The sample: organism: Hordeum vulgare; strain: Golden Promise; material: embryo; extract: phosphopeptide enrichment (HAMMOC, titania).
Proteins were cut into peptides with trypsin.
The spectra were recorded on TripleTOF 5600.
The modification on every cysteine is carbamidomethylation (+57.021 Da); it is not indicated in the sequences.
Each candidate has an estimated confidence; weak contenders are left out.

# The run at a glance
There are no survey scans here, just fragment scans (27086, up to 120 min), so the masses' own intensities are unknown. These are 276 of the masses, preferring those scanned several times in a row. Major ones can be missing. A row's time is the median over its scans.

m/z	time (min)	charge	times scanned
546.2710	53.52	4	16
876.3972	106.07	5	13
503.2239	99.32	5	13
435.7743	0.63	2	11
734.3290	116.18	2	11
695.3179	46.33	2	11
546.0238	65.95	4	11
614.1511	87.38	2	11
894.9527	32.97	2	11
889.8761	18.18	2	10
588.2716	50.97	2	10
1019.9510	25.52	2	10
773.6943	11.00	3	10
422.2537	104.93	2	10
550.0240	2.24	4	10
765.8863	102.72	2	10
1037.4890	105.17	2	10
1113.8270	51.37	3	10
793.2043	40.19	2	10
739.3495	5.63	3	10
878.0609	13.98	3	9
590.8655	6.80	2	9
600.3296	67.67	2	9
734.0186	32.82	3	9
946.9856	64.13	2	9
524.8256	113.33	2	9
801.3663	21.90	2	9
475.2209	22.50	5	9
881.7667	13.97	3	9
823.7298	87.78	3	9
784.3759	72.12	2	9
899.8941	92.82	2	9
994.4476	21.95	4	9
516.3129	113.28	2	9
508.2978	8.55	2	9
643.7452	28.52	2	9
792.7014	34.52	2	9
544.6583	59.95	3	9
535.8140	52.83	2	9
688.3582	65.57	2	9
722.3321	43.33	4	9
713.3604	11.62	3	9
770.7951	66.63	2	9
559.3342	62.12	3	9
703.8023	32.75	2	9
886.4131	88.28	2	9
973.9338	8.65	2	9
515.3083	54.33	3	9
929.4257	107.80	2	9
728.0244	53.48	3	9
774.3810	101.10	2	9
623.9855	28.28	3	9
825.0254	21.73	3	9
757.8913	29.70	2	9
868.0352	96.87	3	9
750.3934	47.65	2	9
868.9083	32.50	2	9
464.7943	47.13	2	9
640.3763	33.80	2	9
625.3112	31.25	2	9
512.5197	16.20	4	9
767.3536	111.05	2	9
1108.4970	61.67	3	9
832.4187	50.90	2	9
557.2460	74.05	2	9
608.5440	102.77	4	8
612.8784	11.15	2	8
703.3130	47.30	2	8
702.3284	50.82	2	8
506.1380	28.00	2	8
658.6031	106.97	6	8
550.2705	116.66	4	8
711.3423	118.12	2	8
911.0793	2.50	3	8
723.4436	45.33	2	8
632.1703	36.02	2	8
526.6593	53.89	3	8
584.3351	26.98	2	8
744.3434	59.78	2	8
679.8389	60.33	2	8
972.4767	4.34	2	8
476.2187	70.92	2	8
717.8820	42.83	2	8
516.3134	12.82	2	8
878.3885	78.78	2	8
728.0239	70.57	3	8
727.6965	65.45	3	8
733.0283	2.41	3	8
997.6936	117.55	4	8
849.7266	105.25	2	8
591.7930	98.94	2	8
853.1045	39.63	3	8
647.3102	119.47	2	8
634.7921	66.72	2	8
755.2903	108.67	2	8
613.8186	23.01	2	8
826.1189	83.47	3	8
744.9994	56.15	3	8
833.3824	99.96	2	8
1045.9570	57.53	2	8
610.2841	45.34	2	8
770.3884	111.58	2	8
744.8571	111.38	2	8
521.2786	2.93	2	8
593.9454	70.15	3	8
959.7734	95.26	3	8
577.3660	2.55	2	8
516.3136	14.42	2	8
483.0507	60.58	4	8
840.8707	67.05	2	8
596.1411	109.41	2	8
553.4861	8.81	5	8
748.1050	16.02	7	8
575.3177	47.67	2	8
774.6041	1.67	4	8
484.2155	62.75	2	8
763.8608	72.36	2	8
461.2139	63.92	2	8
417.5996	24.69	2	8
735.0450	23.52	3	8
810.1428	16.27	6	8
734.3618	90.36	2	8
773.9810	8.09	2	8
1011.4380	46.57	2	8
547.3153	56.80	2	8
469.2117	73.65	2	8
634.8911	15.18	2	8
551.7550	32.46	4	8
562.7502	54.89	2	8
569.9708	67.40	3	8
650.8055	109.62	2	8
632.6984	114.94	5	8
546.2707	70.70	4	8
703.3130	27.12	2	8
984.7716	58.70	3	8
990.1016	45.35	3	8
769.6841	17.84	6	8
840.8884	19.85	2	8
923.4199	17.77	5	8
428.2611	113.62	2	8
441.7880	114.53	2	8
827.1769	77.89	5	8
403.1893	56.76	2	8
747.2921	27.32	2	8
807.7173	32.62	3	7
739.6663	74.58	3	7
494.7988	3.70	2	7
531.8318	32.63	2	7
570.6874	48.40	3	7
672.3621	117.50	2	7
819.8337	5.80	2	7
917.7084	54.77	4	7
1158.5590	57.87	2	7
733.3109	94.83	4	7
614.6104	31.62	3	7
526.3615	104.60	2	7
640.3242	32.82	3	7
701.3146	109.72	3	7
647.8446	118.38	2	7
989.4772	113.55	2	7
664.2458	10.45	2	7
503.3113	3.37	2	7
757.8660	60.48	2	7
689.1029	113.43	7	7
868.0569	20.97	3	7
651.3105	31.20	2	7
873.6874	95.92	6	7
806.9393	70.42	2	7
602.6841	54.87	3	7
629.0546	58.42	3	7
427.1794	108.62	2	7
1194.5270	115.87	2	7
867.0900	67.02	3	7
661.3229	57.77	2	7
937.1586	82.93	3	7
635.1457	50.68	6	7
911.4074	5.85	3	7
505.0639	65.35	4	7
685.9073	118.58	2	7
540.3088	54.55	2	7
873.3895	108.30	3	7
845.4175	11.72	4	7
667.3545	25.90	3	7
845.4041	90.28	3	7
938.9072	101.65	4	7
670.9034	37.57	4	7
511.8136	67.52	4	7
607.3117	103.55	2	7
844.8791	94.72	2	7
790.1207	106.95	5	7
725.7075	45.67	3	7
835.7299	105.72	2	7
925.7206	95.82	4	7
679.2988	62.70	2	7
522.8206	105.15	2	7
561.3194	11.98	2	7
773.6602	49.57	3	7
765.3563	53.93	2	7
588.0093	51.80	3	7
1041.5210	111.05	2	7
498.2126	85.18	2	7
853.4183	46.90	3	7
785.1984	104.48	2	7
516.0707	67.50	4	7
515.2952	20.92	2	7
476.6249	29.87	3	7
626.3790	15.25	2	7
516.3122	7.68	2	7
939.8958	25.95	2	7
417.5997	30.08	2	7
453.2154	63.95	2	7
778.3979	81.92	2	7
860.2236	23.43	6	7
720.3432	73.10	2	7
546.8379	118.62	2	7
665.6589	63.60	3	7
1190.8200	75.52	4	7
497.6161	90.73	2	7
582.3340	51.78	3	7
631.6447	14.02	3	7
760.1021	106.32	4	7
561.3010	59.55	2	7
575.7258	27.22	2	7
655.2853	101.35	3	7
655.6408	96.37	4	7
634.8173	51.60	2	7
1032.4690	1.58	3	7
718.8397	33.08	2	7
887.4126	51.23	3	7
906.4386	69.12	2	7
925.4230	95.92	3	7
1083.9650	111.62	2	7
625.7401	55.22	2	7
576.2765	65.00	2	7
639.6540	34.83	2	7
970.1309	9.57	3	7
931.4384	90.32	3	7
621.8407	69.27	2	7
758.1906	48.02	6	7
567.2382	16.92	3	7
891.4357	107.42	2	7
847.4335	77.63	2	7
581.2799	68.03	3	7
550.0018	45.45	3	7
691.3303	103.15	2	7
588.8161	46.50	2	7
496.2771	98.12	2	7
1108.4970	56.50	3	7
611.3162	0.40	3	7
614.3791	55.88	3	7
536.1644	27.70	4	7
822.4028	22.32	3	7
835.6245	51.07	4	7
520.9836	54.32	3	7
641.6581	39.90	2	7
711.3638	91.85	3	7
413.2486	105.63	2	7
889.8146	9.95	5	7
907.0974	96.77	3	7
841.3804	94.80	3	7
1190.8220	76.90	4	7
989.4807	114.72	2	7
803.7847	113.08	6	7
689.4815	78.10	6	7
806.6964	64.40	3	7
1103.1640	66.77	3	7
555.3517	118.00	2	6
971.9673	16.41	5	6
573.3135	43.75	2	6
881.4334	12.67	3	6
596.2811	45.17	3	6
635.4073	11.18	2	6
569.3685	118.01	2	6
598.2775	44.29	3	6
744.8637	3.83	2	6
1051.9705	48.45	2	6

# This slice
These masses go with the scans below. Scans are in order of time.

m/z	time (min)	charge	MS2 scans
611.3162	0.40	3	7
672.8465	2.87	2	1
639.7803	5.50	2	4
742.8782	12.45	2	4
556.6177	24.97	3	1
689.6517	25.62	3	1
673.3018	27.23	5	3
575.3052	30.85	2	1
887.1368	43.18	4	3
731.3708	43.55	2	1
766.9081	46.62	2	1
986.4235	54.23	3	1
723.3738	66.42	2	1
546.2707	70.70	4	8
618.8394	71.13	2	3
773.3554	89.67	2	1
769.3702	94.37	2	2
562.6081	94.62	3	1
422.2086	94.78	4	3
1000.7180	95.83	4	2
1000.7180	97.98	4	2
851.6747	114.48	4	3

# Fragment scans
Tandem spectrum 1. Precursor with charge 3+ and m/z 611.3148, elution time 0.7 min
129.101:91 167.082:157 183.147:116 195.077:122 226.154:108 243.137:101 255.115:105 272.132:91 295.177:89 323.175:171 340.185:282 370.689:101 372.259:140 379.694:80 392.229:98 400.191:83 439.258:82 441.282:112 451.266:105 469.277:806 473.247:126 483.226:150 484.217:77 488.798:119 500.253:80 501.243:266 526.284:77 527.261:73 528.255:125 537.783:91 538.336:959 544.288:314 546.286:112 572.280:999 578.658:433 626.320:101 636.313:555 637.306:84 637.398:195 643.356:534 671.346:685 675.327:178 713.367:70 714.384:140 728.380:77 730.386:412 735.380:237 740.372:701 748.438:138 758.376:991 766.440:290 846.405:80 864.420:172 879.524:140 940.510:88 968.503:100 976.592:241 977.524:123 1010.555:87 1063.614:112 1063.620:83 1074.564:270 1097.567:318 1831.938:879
Assigned peaks: y1-18 129.101, internal PK 226.154, b2 272.132, internal PLE 340.185, b7-18^2+ 370.689, y3 372.259, b7^2+ 379.694, b3 400.191, internal PLEV 439.258, y4-98 441.282, a4 473.247, b4-18 483.226, b4-17 484.217, y9-98^2+ 488.798, b4 501.243, y9^2+ 537.783, y5-98 538.336, b5 572.280, precursor-98^3+ 578.658, y5 636.313, y6-98 637.398, a6 643.356, b6 671.346, b14-98^2+ 730.386, y6 735.380, b7-18 740.372, b7 758.376, y7-98 766.440, y7-18 846.405, y7 864.420, y8-98 879.524, b9 968.503, y9-98 976.592, y8 977.524, y10-98 1063.614, y9 1074.564, b10 1097.567, precursor 1831.938
Match: RDQTAVSPLEVPS(+79.97)PKK
Chance of being right: 0.99

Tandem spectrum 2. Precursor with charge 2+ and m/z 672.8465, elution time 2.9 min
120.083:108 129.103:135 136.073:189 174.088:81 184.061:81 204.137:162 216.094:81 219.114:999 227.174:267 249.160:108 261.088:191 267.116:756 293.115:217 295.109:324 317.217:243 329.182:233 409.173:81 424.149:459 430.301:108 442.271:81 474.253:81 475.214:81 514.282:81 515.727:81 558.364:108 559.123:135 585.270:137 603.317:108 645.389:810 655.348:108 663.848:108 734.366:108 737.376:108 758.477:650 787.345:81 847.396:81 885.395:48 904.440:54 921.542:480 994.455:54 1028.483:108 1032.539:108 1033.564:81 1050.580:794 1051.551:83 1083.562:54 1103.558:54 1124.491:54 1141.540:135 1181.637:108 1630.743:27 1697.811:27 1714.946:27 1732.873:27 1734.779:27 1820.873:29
Assigned peaks: y1-18 129.103, imm. Y 136.073, y2 204.137, internal LL 227.174, internal ME 261.088, a2 267.116, internal EY 293.115, b2 295.109, y3 317.217, internal LSQ 329.182, b3 424.149, y4 430.301, y5 558.364, y6 645.389, precursor-18^2+ 663.848, y7 758.477, b6 787.345, y8 921.542, b8 1028.483, y9-17 1033.564, y9 1050.580, b9 1141.540, y10 1181.637
Match: YMEYLSQLLGK
Chance of being right: 0.99

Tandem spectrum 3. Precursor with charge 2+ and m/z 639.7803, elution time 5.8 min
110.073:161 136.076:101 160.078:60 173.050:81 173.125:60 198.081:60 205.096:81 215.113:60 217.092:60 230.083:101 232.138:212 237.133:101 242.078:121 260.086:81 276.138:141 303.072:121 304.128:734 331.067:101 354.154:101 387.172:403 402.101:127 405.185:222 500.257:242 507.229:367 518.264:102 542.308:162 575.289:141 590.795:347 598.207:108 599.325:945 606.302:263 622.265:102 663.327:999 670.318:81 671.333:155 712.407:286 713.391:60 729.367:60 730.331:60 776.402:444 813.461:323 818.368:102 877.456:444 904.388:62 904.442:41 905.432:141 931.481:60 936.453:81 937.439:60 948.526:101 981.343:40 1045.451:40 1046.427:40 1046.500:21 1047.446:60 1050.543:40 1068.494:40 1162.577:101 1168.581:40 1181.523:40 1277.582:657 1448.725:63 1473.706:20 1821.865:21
Assigned peaks: imm. Y 136.076, a2 303.072, b3-98 304.128, b2 331.067, b3 402.101, y5 507.229, b5-98 518.264, b6-98 575.289, precursor-98^2+ 590.795, y7-64 599.325, y6 606.302, y7 663.327, y8-64 712.407, y8 776.402, y9 877.456, y10-17 931.481
Match: S(+79.97)YATLGVGGM(+15.99)AR
Chance of being right: 0.99

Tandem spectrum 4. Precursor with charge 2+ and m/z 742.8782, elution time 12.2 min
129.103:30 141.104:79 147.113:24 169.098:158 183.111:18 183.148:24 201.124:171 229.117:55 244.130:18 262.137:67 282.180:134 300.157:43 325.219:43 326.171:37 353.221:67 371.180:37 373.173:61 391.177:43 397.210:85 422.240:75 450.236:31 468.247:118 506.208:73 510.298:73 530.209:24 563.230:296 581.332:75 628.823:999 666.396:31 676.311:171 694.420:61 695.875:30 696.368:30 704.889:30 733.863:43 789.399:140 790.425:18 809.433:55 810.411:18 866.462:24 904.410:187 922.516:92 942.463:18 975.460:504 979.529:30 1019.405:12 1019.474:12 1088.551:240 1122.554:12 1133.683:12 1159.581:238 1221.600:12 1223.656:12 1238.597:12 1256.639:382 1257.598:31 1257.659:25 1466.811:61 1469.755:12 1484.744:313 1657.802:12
Assigned peaks: y1-18 129.103, y1 147.113, internal PA 169.098, a2 201.124, b2 229.117, y2-18 244.130, y2 262.137, internal IPA 282.180, internal LAD 300.157, b3 326.171, y3-18 373.173, y3 391.177, b4 397.210, internal PALAD 468.247, y4 506.208, b5 510.298, y5 563.230, b6 581.332, y12^2+ 628.823, y6 676.311, b7 696.368, precursor-18^2+ 733.863, y7 789.399, b8 809.433, y8 904.410, b9 922.516, y9 975.460, b10 979.529, y10 1088.551, y11 1159.581, y12 1256.639, precursor 1484.744
Match: DIPALADLIGDEDK
Chance of being right: 0.75
Not ruled out: DIPALADIIGDEDK [0.25]

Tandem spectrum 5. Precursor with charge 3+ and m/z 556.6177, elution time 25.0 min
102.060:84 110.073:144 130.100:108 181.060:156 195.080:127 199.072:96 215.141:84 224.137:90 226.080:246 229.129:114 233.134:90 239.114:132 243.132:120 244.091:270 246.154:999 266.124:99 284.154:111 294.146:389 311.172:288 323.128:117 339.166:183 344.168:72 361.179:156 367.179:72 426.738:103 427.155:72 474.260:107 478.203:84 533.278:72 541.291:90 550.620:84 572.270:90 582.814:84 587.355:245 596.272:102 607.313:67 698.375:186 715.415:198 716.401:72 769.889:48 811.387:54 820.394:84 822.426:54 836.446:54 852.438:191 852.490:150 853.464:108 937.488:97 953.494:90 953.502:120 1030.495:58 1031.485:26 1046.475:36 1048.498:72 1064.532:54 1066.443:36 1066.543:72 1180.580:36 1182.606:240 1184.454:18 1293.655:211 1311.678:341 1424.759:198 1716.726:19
Assigned peaks: imm. H 110.073, b2-18 226.080, y2-17 229.129, internal TH 239.114, internal IE 243.132, b2 244.091, y2 246.154, internal HQ 266.124, b3-18 339.166, y3 361.179, y7^2+ 426.738, y4 474.260, y9^2+ 541.291, precursor-18^3+ 550.620, y10-18^2+ 582.814, y5 587.355, y6-17 698.375, y6 715.415, y13^2+ 769.889, y8 953.502, y9-17 1064.532, y10 1182.606, y11-18 1293.655, y11 1311.678, y12 1424.759
Match: ENIETQTHQLIDAR
Chance of being right: 0.99

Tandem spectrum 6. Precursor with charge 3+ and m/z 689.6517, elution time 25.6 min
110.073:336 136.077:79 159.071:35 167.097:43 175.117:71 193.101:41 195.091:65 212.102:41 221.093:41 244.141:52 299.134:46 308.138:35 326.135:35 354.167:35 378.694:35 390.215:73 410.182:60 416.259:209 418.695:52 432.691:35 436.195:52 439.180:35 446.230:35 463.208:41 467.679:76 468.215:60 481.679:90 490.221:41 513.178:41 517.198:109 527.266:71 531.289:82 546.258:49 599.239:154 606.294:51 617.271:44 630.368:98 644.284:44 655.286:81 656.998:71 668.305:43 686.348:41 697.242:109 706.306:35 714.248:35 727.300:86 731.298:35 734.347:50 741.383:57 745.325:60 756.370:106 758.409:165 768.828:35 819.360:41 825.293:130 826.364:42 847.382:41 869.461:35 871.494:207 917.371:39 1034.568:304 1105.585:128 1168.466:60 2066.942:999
Assigned peaks: imm. H 110.073, imm. Y 136.077, y1 175.117, b2 244.141, y4 416.259, b8-98^2+ 432.691, b9-98^2+ 468.215, b8^2+ 481.679, b9^2+ 517.198, y5 531.289, y6 630.368, precursor-98^3+ 656.998, b6 697.242, b7-98 727.300, y7-17 741.383, y7 758.409, b13^2+ 768.828, b7 825.293, y8 871.494, y9 1034.568, y10 1105.585, precursor 2066.942
Match: SRS(+79.97)NGDQHAYLQVDALGR
Chance of being right: 0.90
Not ruled out: S(+79.97)RSNGDQHAYLQVDALGR [0.10]

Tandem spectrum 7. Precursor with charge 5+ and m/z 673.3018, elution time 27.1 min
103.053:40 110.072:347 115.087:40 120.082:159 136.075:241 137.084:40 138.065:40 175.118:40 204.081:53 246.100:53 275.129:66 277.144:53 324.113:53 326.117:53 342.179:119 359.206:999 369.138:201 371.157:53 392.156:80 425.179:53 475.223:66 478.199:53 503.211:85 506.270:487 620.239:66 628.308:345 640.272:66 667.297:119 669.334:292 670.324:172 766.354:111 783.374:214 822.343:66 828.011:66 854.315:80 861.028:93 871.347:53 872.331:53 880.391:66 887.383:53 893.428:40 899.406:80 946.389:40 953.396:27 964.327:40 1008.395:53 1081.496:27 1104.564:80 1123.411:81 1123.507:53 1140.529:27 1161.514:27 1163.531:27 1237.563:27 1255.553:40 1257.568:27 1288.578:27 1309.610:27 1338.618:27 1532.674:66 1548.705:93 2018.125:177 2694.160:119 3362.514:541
Assigned peaks: imm. H 110.072, imm. F 120.082, imm. Y 136.075, y1 175.118, a2 204.081, y3-17 342.179, y3 359.206, b3 369.138, internal NYF 425.179, internal HHNN 503.211, y4 506.270, b5 620.239, y5 669.334, y6-17 766.354, y6 783.374, b7-17 854.315, b7 871.347, b8 1008.395, b9 1123.411, y9-17 1123.507, y9 1140.529, y10-18 1237.563, y10 1255.553, y12 1548.705, b22 2694.160
Match: CAHHNNHHDGLM(+15.99)NFIHRDEEVNYFPSR
Chance of being right: 0.99

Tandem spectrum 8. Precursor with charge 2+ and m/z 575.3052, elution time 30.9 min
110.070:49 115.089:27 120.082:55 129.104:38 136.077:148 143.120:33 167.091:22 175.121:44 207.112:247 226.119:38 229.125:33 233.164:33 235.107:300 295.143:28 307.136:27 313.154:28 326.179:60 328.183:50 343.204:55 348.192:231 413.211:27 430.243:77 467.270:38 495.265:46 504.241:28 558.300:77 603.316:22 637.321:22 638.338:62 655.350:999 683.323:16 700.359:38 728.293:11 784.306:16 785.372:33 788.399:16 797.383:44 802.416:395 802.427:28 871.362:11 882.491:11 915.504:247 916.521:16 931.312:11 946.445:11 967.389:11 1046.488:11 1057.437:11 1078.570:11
Assigned peaks: imm. F 120.082, imm. Y 136.077, y1 175.121, a2 207.112, internal PQ 226.119, y2-17 229.125, b2 235.107, y3-17 326.179, y6^2+ 328.183, y3 343.204, b3 348.192, y4-17 413.211, y4 430.243, b4 495.265, y5 558.300, y6-17 638.338, y6 655.350, y7 802.416, y8 915.504, y9 1078.570
Match: AYLFPQSPAR
Chance of being right: 0.99

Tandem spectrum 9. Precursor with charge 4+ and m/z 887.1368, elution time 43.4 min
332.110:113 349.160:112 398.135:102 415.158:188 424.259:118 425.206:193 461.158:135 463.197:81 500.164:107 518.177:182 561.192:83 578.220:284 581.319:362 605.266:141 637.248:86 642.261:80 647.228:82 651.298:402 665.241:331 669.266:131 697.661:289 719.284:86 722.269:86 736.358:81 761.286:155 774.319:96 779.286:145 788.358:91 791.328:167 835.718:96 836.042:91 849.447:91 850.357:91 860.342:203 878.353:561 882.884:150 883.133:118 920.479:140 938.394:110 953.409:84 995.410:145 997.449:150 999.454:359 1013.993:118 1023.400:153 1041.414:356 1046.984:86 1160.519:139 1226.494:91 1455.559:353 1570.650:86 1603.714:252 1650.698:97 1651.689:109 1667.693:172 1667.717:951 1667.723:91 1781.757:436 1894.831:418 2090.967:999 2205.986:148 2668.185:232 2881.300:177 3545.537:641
Assigned peaks: b3 332.110, internal HPN 349.160, internal GQND 415.158, y3 425.206, b4 461.158, internal YGQN 463.197, b5-18 500.164, b5 518.177, a6 637.248, b6-18 647.228, y5 651.298, b6 665.241, internal PGTEM(+15.99)H 669.266, y18^3+ 697.661, b7 722.269, b8-18 761.286, b8 779.286, y6 788.358, y22^3+ 835.718, a9 850.357, b9-18 860.342, b9 878.353, precursor-17^4+ 882.884, precursor-17^4+ iso1 883.133, y17^2+ 997.449, y8 999.454, b10-18 1023.400, b10 1041.414, y20^2+ 1160.519, b12 1226.494, b14 1455.559, y13 1570.650, y14-64 1603.714, y14-17 1650.698, b16 1651.689, y14 1667.717, y15 1781.757, y16 1894.831, y18 2090.967, y19 2205.986, y23 2668.185, y26 2881.300, precursor 3545.537
Match: SDEEGFGGVYGQNDPVLNPGTEM(+15.99)HPNHPEYDK
Chance of being right: 0.99

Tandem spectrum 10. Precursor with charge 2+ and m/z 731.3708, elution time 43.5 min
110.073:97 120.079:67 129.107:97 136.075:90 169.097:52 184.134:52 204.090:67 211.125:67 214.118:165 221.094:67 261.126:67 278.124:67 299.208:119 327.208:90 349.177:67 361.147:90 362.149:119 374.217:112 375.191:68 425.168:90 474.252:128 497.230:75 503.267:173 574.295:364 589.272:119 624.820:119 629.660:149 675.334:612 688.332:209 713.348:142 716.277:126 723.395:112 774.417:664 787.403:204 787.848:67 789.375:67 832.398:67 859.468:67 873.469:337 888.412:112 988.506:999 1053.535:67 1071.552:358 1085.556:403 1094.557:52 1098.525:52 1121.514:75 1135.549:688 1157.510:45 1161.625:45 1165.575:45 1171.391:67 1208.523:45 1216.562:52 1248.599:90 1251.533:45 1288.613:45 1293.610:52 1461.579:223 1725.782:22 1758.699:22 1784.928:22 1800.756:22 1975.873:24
Assigned peaks: b3 214.118, internal IM(+15.99) 261.126, a4 299.208, b4 327.208, y3 374.217, y4 503.267, y5 574.295, b6 589.272, y11^2+ 624.820, y6 675.334, b7 688.332, y7 774.417, b8 787.403, y8 873.469, y9 988.506, y10-64 1071.552, y10 1135.549
Match: GGVIM(+15.99)DVVTAEQAR
Chance of being right: 0.99

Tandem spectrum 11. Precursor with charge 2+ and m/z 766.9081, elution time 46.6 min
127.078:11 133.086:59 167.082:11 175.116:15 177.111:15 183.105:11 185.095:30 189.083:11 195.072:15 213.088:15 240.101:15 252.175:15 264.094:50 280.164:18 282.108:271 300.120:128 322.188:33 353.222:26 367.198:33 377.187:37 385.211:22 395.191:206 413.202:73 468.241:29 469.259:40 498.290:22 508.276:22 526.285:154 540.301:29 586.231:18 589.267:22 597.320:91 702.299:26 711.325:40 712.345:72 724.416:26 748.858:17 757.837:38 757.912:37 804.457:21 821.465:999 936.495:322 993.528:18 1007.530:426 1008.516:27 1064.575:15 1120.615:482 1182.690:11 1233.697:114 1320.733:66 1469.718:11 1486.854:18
Assigned peaks: y1 175.116, a2 185.095, b2 213.088, b3-18 282.108, b3 300.120, y2 322.188, a4 385.211, b4-18 395.191, b4 413.202, y3 469.259, a5 498.290, b5-18 508.276, b5 526.285, y4 540.301, b6 597.320, b7 712.345, y6 724.416, precursor-18^2+ 757.912, y7 821.465, y8 936.495, b10 993.528, y9 1007.530, b11 1064.575, y10 1120.615, y11 1233.697, y12 1320.733
Match: DPSILADPALAFFR
Chance of being right: 0.99

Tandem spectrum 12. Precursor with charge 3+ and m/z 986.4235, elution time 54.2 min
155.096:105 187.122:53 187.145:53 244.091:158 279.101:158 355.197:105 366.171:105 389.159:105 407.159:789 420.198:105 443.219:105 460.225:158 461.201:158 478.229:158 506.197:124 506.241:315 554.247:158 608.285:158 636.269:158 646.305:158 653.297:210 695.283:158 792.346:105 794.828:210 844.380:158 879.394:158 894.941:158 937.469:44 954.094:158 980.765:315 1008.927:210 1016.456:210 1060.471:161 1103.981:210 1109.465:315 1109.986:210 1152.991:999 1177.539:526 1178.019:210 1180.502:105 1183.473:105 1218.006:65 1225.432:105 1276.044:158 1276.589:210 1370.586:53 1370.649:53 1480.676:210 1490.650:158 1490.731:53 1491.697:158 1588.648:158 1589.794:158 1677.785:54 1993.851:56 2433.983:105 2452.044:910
Assigned peaks: internal DQ 244.091, b2 279.101, b3 407.159, b5-17 636.269, y10-98^2+ 646.305, b5 653.297, y10^2+ 695.283, y13^2+ 794.828, y14^2+ 844.380, y7-98 879.394, y17^2+ 1008.927, y8-98 1016.456, y19-98^2+ 1060.471, y20-98^2+ 1103.981, y19^2+ 1109.465, y20^2+ 1152.991, y21-98^2+ 1177.539, y21-17^2+ 1218.006, y22^2+ 1276.044, y13-98 1490.650, y13 1588.648, y21-18 2433.983, y21 2452.044
Match: YDQVFSNSNQSVGAAFQHSQS(+79.97)YQER
Chance of being right: 0.60
Not ruled out: YDQVFSNSNQSVGAAFQHS(+79.97)QSYQER [0.30]

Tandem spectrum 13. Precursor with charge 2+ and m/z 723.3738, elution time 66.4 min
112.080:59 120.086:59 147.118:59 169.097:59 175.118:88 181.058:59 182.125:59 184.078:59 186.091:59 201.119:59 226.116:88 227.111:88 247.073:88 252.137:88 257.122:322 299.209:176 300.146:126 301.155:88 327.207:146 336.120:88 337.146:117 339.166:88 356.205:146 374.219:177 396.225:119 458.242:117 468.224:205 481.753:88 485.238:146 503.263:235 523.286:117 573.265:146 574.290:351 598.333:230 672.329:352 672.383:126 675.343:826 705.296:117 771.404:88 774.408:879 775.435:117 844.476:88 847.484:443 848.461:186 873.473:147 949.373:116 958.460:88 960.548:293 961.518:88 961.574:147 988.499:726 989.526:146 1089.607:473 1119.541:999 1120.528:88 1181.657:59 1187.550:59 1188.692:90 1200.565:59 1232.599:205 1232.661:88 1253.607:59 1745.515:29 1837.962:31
Compared with scan 10, this peptide measures about 15.99 Da lighter. Shared peaks include that scan's b4, y3, y4, y5, y6, y7, y8 and y9. Moved by the same mass: that scan's b6 to 573.265, b7 to 672.329, b8 to 771.404, y10 to 1119.541.
Assigned peaks: y1 175.118, internal MD 247.073, a4 299.209, b4 327.207, y3-18 356.205, y3 374.219, b5 458.242, y4-18 485.238, y4 503.263, b6 573.265, y5 574.290, b7 672.329, y6 675.343, b8 771.404, y7 774.408, y8 873.473, y9 988.499, y10 1119.541, b13-18 1253.607
Match: GGVIMDVVTAEQAR
Chance of being right: 0.99

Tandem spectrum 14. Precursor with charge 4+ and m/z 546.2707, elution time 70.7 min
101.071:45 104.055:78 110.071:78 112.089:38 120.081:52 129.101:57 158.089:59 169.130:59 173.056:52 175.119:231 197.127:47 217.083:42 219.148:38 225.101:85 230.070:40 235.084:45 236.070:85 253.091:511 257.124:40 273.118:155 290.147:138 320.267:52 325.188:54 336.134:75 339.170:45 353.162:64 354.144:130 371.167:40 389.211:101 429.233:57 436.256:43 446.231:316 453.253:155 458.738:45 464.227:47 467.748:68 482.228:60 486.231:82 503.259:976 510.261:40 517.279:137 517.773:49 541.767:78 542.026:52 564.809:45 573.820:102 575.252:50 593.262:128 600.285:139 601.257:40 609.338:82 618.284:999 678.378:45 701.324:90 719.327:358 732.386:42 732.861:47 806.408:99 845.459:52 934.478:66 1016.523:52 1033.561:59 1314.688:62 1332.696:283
Assigned peaks: imm. Q 101.071, imm. M 104.055, imm. H 110.071, imm. R-17 112.089, y1 175.119, a2 225.101, b2-18 235.084, b2 253.091, internal QQ 257.124, y2-17 273.118, y2 290.147, internal PVQ 325.188, b3-18 336.134, b3 354.144, y3 389.211, y4 446.231, b8-18^2+ 458.738, b4-18 464.227, b8^2+ 467.748, b4 482.228, y5-17 486.231, y5 503.259, b9^2+ 517.279, precursor-17^4+ 541.767, b10-18^2+ 564.809, b10^2+ 573.820, y6-17 600.285, b11^2+ 609.338, y7-17 701.324, b7 806.408, b8 934.478, b9-17 1016.523, b9 1033.561, b12-18 1314.688, b12 1332.696
Match: DHTKPVQQVLADMTNGGVDR with an M+1 precursor
Chance of being right: 0.90

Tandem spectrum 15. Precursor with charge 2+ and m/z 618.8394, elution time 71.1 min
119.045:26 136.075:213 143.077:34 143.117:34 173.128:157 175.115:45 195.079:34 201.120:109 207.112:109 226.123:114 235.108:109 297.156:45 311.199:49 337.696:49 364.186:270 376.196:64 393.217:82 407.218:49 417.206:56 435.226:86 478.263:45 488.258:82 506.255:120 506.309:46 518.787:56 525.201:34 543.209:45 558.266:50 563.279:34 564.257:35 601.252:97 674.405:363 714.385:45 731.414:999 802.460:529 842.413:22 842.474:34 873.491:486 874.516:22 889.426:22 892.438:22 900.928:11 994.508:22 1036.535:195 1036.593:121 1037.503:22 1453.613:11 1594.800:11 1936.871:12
Assigned peaks: imm. Y 136.075, a2 173.128, b2 201.120, internal YA-28 207.112, internal YA 235.108, internal AAGP 297.156, b3 364.186, y3-17 376.196, y8-17^2+ 393.217, b4-18 417.206, b4 435.226, a5 478.263, b5-18 488.258, b5 506.255, y4 506.309, y10^2+ 518.787, b6 563.279, y6 674.405, y7-17 714.385, y7 731.414, y8 802.460, y9 873.491
Match: SLYAAGPALFAR
Chance of being right: 0.99

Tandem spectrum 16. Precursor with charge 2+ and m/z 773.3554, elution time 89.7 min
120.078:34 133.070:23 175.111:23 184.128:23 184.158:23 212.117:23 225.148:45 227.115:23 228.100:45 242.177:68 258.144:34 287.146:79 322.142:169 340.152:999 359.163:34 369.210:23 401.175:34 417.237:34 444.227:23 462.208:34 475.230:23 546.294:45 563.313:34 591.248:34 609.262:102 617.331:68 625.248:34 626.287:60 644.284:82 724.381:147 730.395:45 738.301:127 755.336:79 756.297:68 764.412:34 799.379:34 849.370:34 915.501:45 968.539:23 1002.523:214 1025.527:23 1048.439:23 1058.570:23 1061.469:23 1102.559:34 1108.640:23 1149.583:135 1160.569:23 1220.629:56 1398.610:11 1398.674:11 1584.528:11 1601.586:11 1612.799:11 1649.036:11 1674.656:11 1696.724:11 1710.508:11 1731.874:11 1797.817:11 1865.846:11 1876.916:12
Assigned peaks: imm. F 120.078, b3-98 228.100, y4 546.294, y5 617.331, y6 730.395, y8 915.501, y9 1002.523, y10 1149.583, y11 1220.629
Match: S(+79.97)ASAFSGQLAELER
Chance of being right: 0.60
Not ruled out: SAS(+79.97)AFSGQLAELER [0.25]

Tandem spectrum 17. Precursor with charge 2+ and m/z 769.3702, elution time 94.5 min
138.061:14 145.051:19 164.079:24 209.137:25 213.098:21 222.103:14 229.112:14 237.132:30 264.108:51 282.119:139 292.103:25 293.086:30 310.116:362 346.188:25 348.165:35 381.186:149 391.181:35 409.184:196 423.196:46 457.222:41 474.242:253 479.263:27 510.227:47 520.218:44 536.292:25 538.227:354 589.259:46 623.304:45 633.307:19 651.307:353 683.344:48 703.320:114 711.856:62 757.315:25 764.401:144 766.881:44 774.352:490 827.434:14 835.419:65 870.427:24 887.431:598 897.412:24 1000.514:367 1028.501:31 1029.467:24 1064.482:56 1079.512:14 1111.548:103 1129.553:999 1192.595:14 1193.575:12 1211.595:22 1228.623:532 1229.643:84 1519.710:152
Assigned peaks: internal HV-28 209.137, internal HV 237.132, a3 282.119, b3-18 292.103, b3 310.116, a4 381.186, b4 409.184, internal GHVE 423.196, a5 510.227, b5-18 520.218, b5 538.227, b6-18 633.307, b6 651.307, y10^2+ 683.344, y11^2+ 711.856, y5-17 757.315, b7 764.401, y5 774.352, y6 887.431, y7 1000.514, y8-18 1111.548, y8 1129.553, y9-17 1211.595, y9 1228.623
Match: DGHVEILKY(+79.97)DLR
Chance of being right: 0.90

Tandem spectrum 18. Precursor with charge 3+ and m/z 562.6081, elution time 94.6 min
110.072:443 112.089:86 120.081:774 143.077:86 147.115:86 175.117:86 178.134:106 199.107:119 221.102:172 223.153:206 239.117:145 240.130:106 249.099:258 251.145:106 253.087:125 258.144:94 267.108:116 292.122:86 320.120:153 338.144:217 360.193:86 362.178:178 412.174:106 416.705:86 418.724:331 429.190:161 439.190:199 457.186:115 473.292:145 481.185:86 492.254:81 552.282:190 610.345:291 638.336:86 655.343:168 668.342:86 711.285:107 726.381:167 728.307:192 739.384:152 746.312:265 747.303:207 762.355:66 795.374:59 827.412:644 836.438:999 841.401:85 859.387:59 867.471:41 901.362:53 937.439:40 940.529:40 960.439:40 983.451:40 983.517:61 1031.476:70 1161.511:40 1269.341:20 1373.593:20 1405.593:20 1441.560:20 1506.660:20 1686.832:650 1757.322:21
Assigned peaks: imm. H 110.072, imm. F 120.081, y1 147.115, y2-18 258.144, b3 320.120, internal AEH 338.144, a4 429.190, internal TAEH 439.190, b4 457.186, y5 655.343, y6 726.381, b7-18 728.307, b7 746.312, y7 827.412, b8 859.387, b9 960.439, b10 1031.476
Match: FGDHTSTITAEHIEK
Chance of being right: 0.99

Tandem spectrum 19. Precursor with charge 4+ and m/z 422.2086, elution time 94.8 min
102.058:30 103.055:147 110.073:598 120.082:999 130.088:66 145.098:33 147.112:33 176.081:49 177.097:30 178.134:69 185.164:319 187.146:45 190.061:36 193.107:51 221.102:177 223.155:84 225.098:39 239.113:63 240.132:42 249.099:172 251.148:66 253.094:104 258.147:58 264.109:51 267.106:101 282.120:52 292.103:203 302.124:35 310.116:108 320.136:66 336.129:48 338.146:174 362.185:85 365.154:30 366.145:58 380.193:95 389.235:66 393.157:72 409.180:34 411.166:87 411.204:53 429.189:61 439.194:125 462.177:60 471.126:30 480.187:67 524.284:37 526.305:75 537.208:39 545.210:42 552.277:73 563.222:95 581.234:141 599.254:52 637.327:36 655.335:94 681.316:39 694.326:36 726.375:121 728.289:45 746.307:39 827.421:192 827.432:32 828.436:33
Same neutral mass as scan 18, at another charge and at about the same time. Recurring here: that scan's b7, y1, y5, y6 and y7.
Assigned peaks: imm. H 110.073, imm. F 120.082, y1-17 130.088, y1 147.112, y2-18 258.147, internal AEH-18 320.136, internal AEH 338.146, internal EHI 380.193, y3 389.235, internal TAEH 439.194, y5-18 637.327, y5 655.335, y6 726.375, b7 746.307, y7 827.421
Match: FGDHTSTITAEHIEK
Chance of being right: 0.99

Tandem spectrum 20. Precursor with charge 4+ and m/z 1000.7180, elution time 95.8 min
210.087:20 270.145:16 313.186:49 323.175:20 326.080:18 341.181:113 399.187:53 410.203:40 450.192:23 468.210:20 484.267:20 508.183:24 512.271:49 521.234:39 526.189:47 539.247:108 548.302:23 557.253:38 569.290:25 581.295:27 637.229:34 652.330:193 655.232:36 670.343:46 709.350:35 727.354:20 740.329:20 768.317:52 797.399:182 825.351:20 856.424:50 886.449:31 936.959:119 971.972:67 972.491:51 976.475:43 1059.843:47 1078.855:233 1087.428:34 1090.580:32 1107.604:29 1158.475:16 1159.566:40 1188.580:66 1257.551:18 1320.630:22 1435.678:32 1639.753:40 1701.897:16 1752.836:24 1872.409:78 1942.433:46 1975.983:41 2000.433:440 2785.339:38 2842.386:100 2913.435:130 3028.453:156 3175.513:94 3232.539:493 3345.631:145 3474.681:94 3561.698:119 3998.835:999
Assigned peaks: internal PAT 270.145, b3 326.080, b4-98 341.181, b5-18 508.183, b5 526.189, y4-17 548.302, b6-98 557.253, b6-18 637.229, b6 655.232, b7-98 670.343, b8-98 727.354, a7 740.329, b7 768.317, y15^2+ 797.399, b8 825.351, y25^3+ 886.449, b10 1087.428, y10-17 1090.580, y10 1107.604, b11 1158.475, y25-17^2+ 1320.630, y37-98^2+ 1872.409, y19 1975.983, precursor^2+ 2000.433, y27 2785.339, y28 2842.386, y29 2913.435, y30 3028.453, y31 3175.513, y32 3232.539, y33 3345.631, y34 3474.681, y35 3561.698
Match: ASS(+79.97)LSELGFDAGGASSGFFRPVADGCPATPTSSAVPHRR
Chance of being right: 0.65
Not ruled out: AS(+79.97)SLSELGFDAGGASSGFFRPVADGCPATPTSSAVPHRR [0.25]

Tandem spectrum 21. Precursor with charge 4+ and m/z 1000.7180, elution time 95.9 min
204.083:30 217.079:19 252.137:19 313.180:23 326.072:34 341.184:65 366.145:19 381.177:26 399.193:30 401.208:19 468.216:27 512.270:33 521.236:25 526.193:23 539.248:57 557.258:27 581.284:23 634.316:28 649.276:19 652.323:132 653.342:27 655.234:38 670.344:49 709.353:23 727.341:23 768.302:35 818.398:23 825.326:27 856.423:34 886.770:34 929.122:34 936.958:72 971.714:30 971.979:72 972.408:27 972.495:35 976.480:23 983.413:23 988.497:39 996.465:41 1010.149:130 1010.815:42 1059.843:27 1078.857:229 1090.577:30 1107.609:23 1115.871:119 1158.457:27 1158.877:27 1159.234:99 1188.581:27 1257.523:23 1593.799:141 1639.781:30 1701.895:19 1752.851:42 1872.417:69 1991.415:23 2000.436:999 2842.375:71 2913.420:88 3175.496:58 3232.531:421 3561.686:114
Assigned peaks: b3 326.072, b4-98 341.184, b5 526.193, b6-98 557.258, b6 655.234, b7-98 670.344, b8 825.326, y27^3+ 929.122, b9 972.408, y19^2+ 988.497, precursor-17^4+ 996.465, y30^3+ 1010.149, y10-17 1090.577, y10 1107.609, y33^3+ 1115.871, b11 1158.457, y34^3+ 1158.877, y15 1593.799, y37-98^2+ 1872.417, y28 2842.375, y29 2913.420, y31 3175.496, y32 3232.531, y35 3561.686
Match: ASS(+79.97)LSELGFDAGGASSGFFRPVADGCPATPTSSAVPHRR
Chance of being right: 0.50
Not ruled out: AS(+79.97)SLSELGFDAGGASSGFFRPVADGCPATPTSSAVPHRR [0.40]

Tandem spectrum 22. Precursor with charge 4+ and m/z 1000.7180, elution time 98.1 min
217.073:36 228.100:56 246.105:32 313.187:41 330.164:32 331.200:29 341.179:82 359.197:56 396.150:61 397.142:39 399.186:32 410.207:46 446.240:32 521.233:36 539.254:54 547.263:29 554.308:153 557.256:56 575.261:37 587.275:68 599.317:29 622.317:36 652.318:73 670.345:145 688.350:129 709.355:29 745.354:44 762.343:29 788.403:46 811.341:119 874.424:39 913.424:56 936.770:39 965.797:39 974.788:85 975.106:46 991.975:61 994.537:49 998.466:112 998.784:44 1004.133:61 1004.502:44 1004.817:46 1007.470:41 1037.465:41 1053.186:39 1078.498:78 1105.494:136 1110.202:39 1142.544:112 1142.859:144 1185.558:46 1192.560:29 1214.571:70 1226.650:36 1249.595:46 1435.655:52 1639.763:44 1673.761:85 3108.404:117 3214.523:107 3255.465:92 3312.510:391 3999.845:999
Assigned peaks: b3-18 228.100, b3 246.105, internal LSE 330.164, a4 331.200, b4-18 341.179, b4 359.197, y8-18^2+ 446.240, y10^2+ 554.308, b6-18 557.256, b6 575.261, b7-18 670.345, b7 688.350, y15-98^2+ 788.403, b9-18 874.424, y26^3+ 936.770, y28^3+ 974.788, y29^3+ 998.466, b10 1007.470, b11 1078.498, y33^3+ 1142.544, y34^3+ 1185.558, b13 1192.560, y35^3+ 1214.571, y15 1673.761, y30 3108.404, y32-98 3214.523, y31 3255.465, y32 3312.510, precursor 3999.845
Match: ASSLSELGFDAGGASSGFFRPVADGCPAT(+79.97)PTSSAVPHRR
Chance of being right: 0.85

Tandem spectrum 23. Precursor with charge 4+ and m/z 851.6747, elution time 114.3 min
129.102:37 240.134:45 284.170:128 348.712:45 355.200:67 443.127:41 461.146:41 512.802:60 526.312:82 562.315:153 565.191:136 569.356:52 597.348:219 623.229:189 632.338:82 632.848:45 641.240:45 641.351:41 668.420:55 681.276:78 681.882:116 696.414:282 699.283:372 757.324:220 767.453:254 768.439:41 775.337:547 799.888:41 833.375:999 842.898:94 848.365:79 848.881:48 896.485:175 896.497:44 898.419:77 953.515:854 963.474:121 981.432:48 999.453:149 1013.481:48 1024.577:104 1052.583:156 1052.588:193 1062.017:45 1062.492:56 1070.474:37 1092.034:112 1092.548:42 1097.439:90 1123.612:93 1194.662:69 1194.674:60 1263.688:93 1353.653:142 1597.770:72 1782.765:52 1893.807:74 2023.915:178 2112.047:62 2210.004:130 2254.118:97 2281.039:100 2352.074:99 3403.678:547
Assigned peaks: y1-18 129.102, y2 284.170, b6^2+ 348.712, internal PEK 355.200, b4 526.312, b11^2+ 562.315, a5 569.356, b5 597.348, y5 623.229, b13-18^2+ 632.338, b13-17^2+ 632.848, b13^2+ 641.351, a6 668.420, b14-18^2+ 681.882, b6 696.414, b7 767.453, y15-98^2+ 842.898, y14^2+ 848.365, b8 896.497, b9 953.515, y17-98^2+ 963.474, y9-98 999.453, b10 1052.583, y20-98^2+ 1092.034, y9 1097.439, b11 1123.612, b12 1194.662, b13-18 1263.688, y12-98 1353.653, y14-98 1597.770, y15 1782.765, y16-17 1893.807, y17 2023.915, y19-98 2112.047, y19 2210.004, y21-98 2254.118, y20 2281.039, y21 2352.074, precursor 3403.678
Match: RQLQAVAEGVAASVLQSPFPEKPTEFS(+79.97)GDHK
Chance of being right: 0.90
Not ruled out: RQLQAVAEGVAASVLQSPFPEKPT(+79.97)EFSGDHK [0.10]

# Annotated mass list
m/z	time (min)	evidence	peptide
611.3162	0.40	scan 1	RDQTAVSPLEVPS(+79.97)PKK
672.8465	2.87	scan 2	YMEYLSQLLGK
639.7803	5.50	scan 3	S(+79.97)YATLGVGGM(+15.99)AR
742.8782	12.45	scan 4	DIPALADLIGDEDK (I or L uncertain)
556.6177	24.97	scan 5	ENIETQTHQLIDAR
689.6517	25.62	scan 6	SRS(+79.97)NGDQHAYLQVDALGR (site uncertain)
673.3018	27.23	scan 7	CAHHNNHHDGLM(+15.99)NFIHRDEEVNYFPSR
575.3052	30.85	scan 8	AYLFPQSPAR
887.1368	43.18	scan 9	SDEEGFGGVYGQNDPVLNPGTEM(+15.99)HPNHPEYDK
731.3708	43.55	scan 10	GGVIM(+15.99)DVVTAEQAR
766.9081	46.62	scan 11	DPSILADPALAFFR
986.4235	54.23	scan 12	YDQVFSNSNQSVGAAFQHSQS(+79.97)YQER (site uncertain)
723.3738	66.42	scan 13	GGVIMDVVTAEQAR
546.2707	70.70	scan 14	DHTKPVQQVLADMTNGGVDR with an M+1 precursor
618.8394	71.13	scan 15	SLYAAGPALFAR
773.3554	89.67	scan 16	S(+79.97)ASAFSGQLAELER (site uncertain)
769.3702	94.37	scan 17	DGHVEILKY(+79.97)DLR
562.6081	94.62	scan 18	FGDHTSTITAEHIEK
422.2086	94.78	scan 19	FGDHTSTITAEHIEK
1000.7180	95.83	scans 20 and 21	ASS(+79.97)LSELGFDAGGASSGFFRPVADGCPATPTSSAVPHRR (site uncertain)
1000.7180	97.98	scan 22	ASSLSELGFDAGGASSGFFRPVADGCPAT(+79.97)PTSSAVPHRR
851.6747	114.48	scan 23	RQLQAVAEGVAASVLQSPFPEKPTEFS(+79.97)GDHK (site uncertain)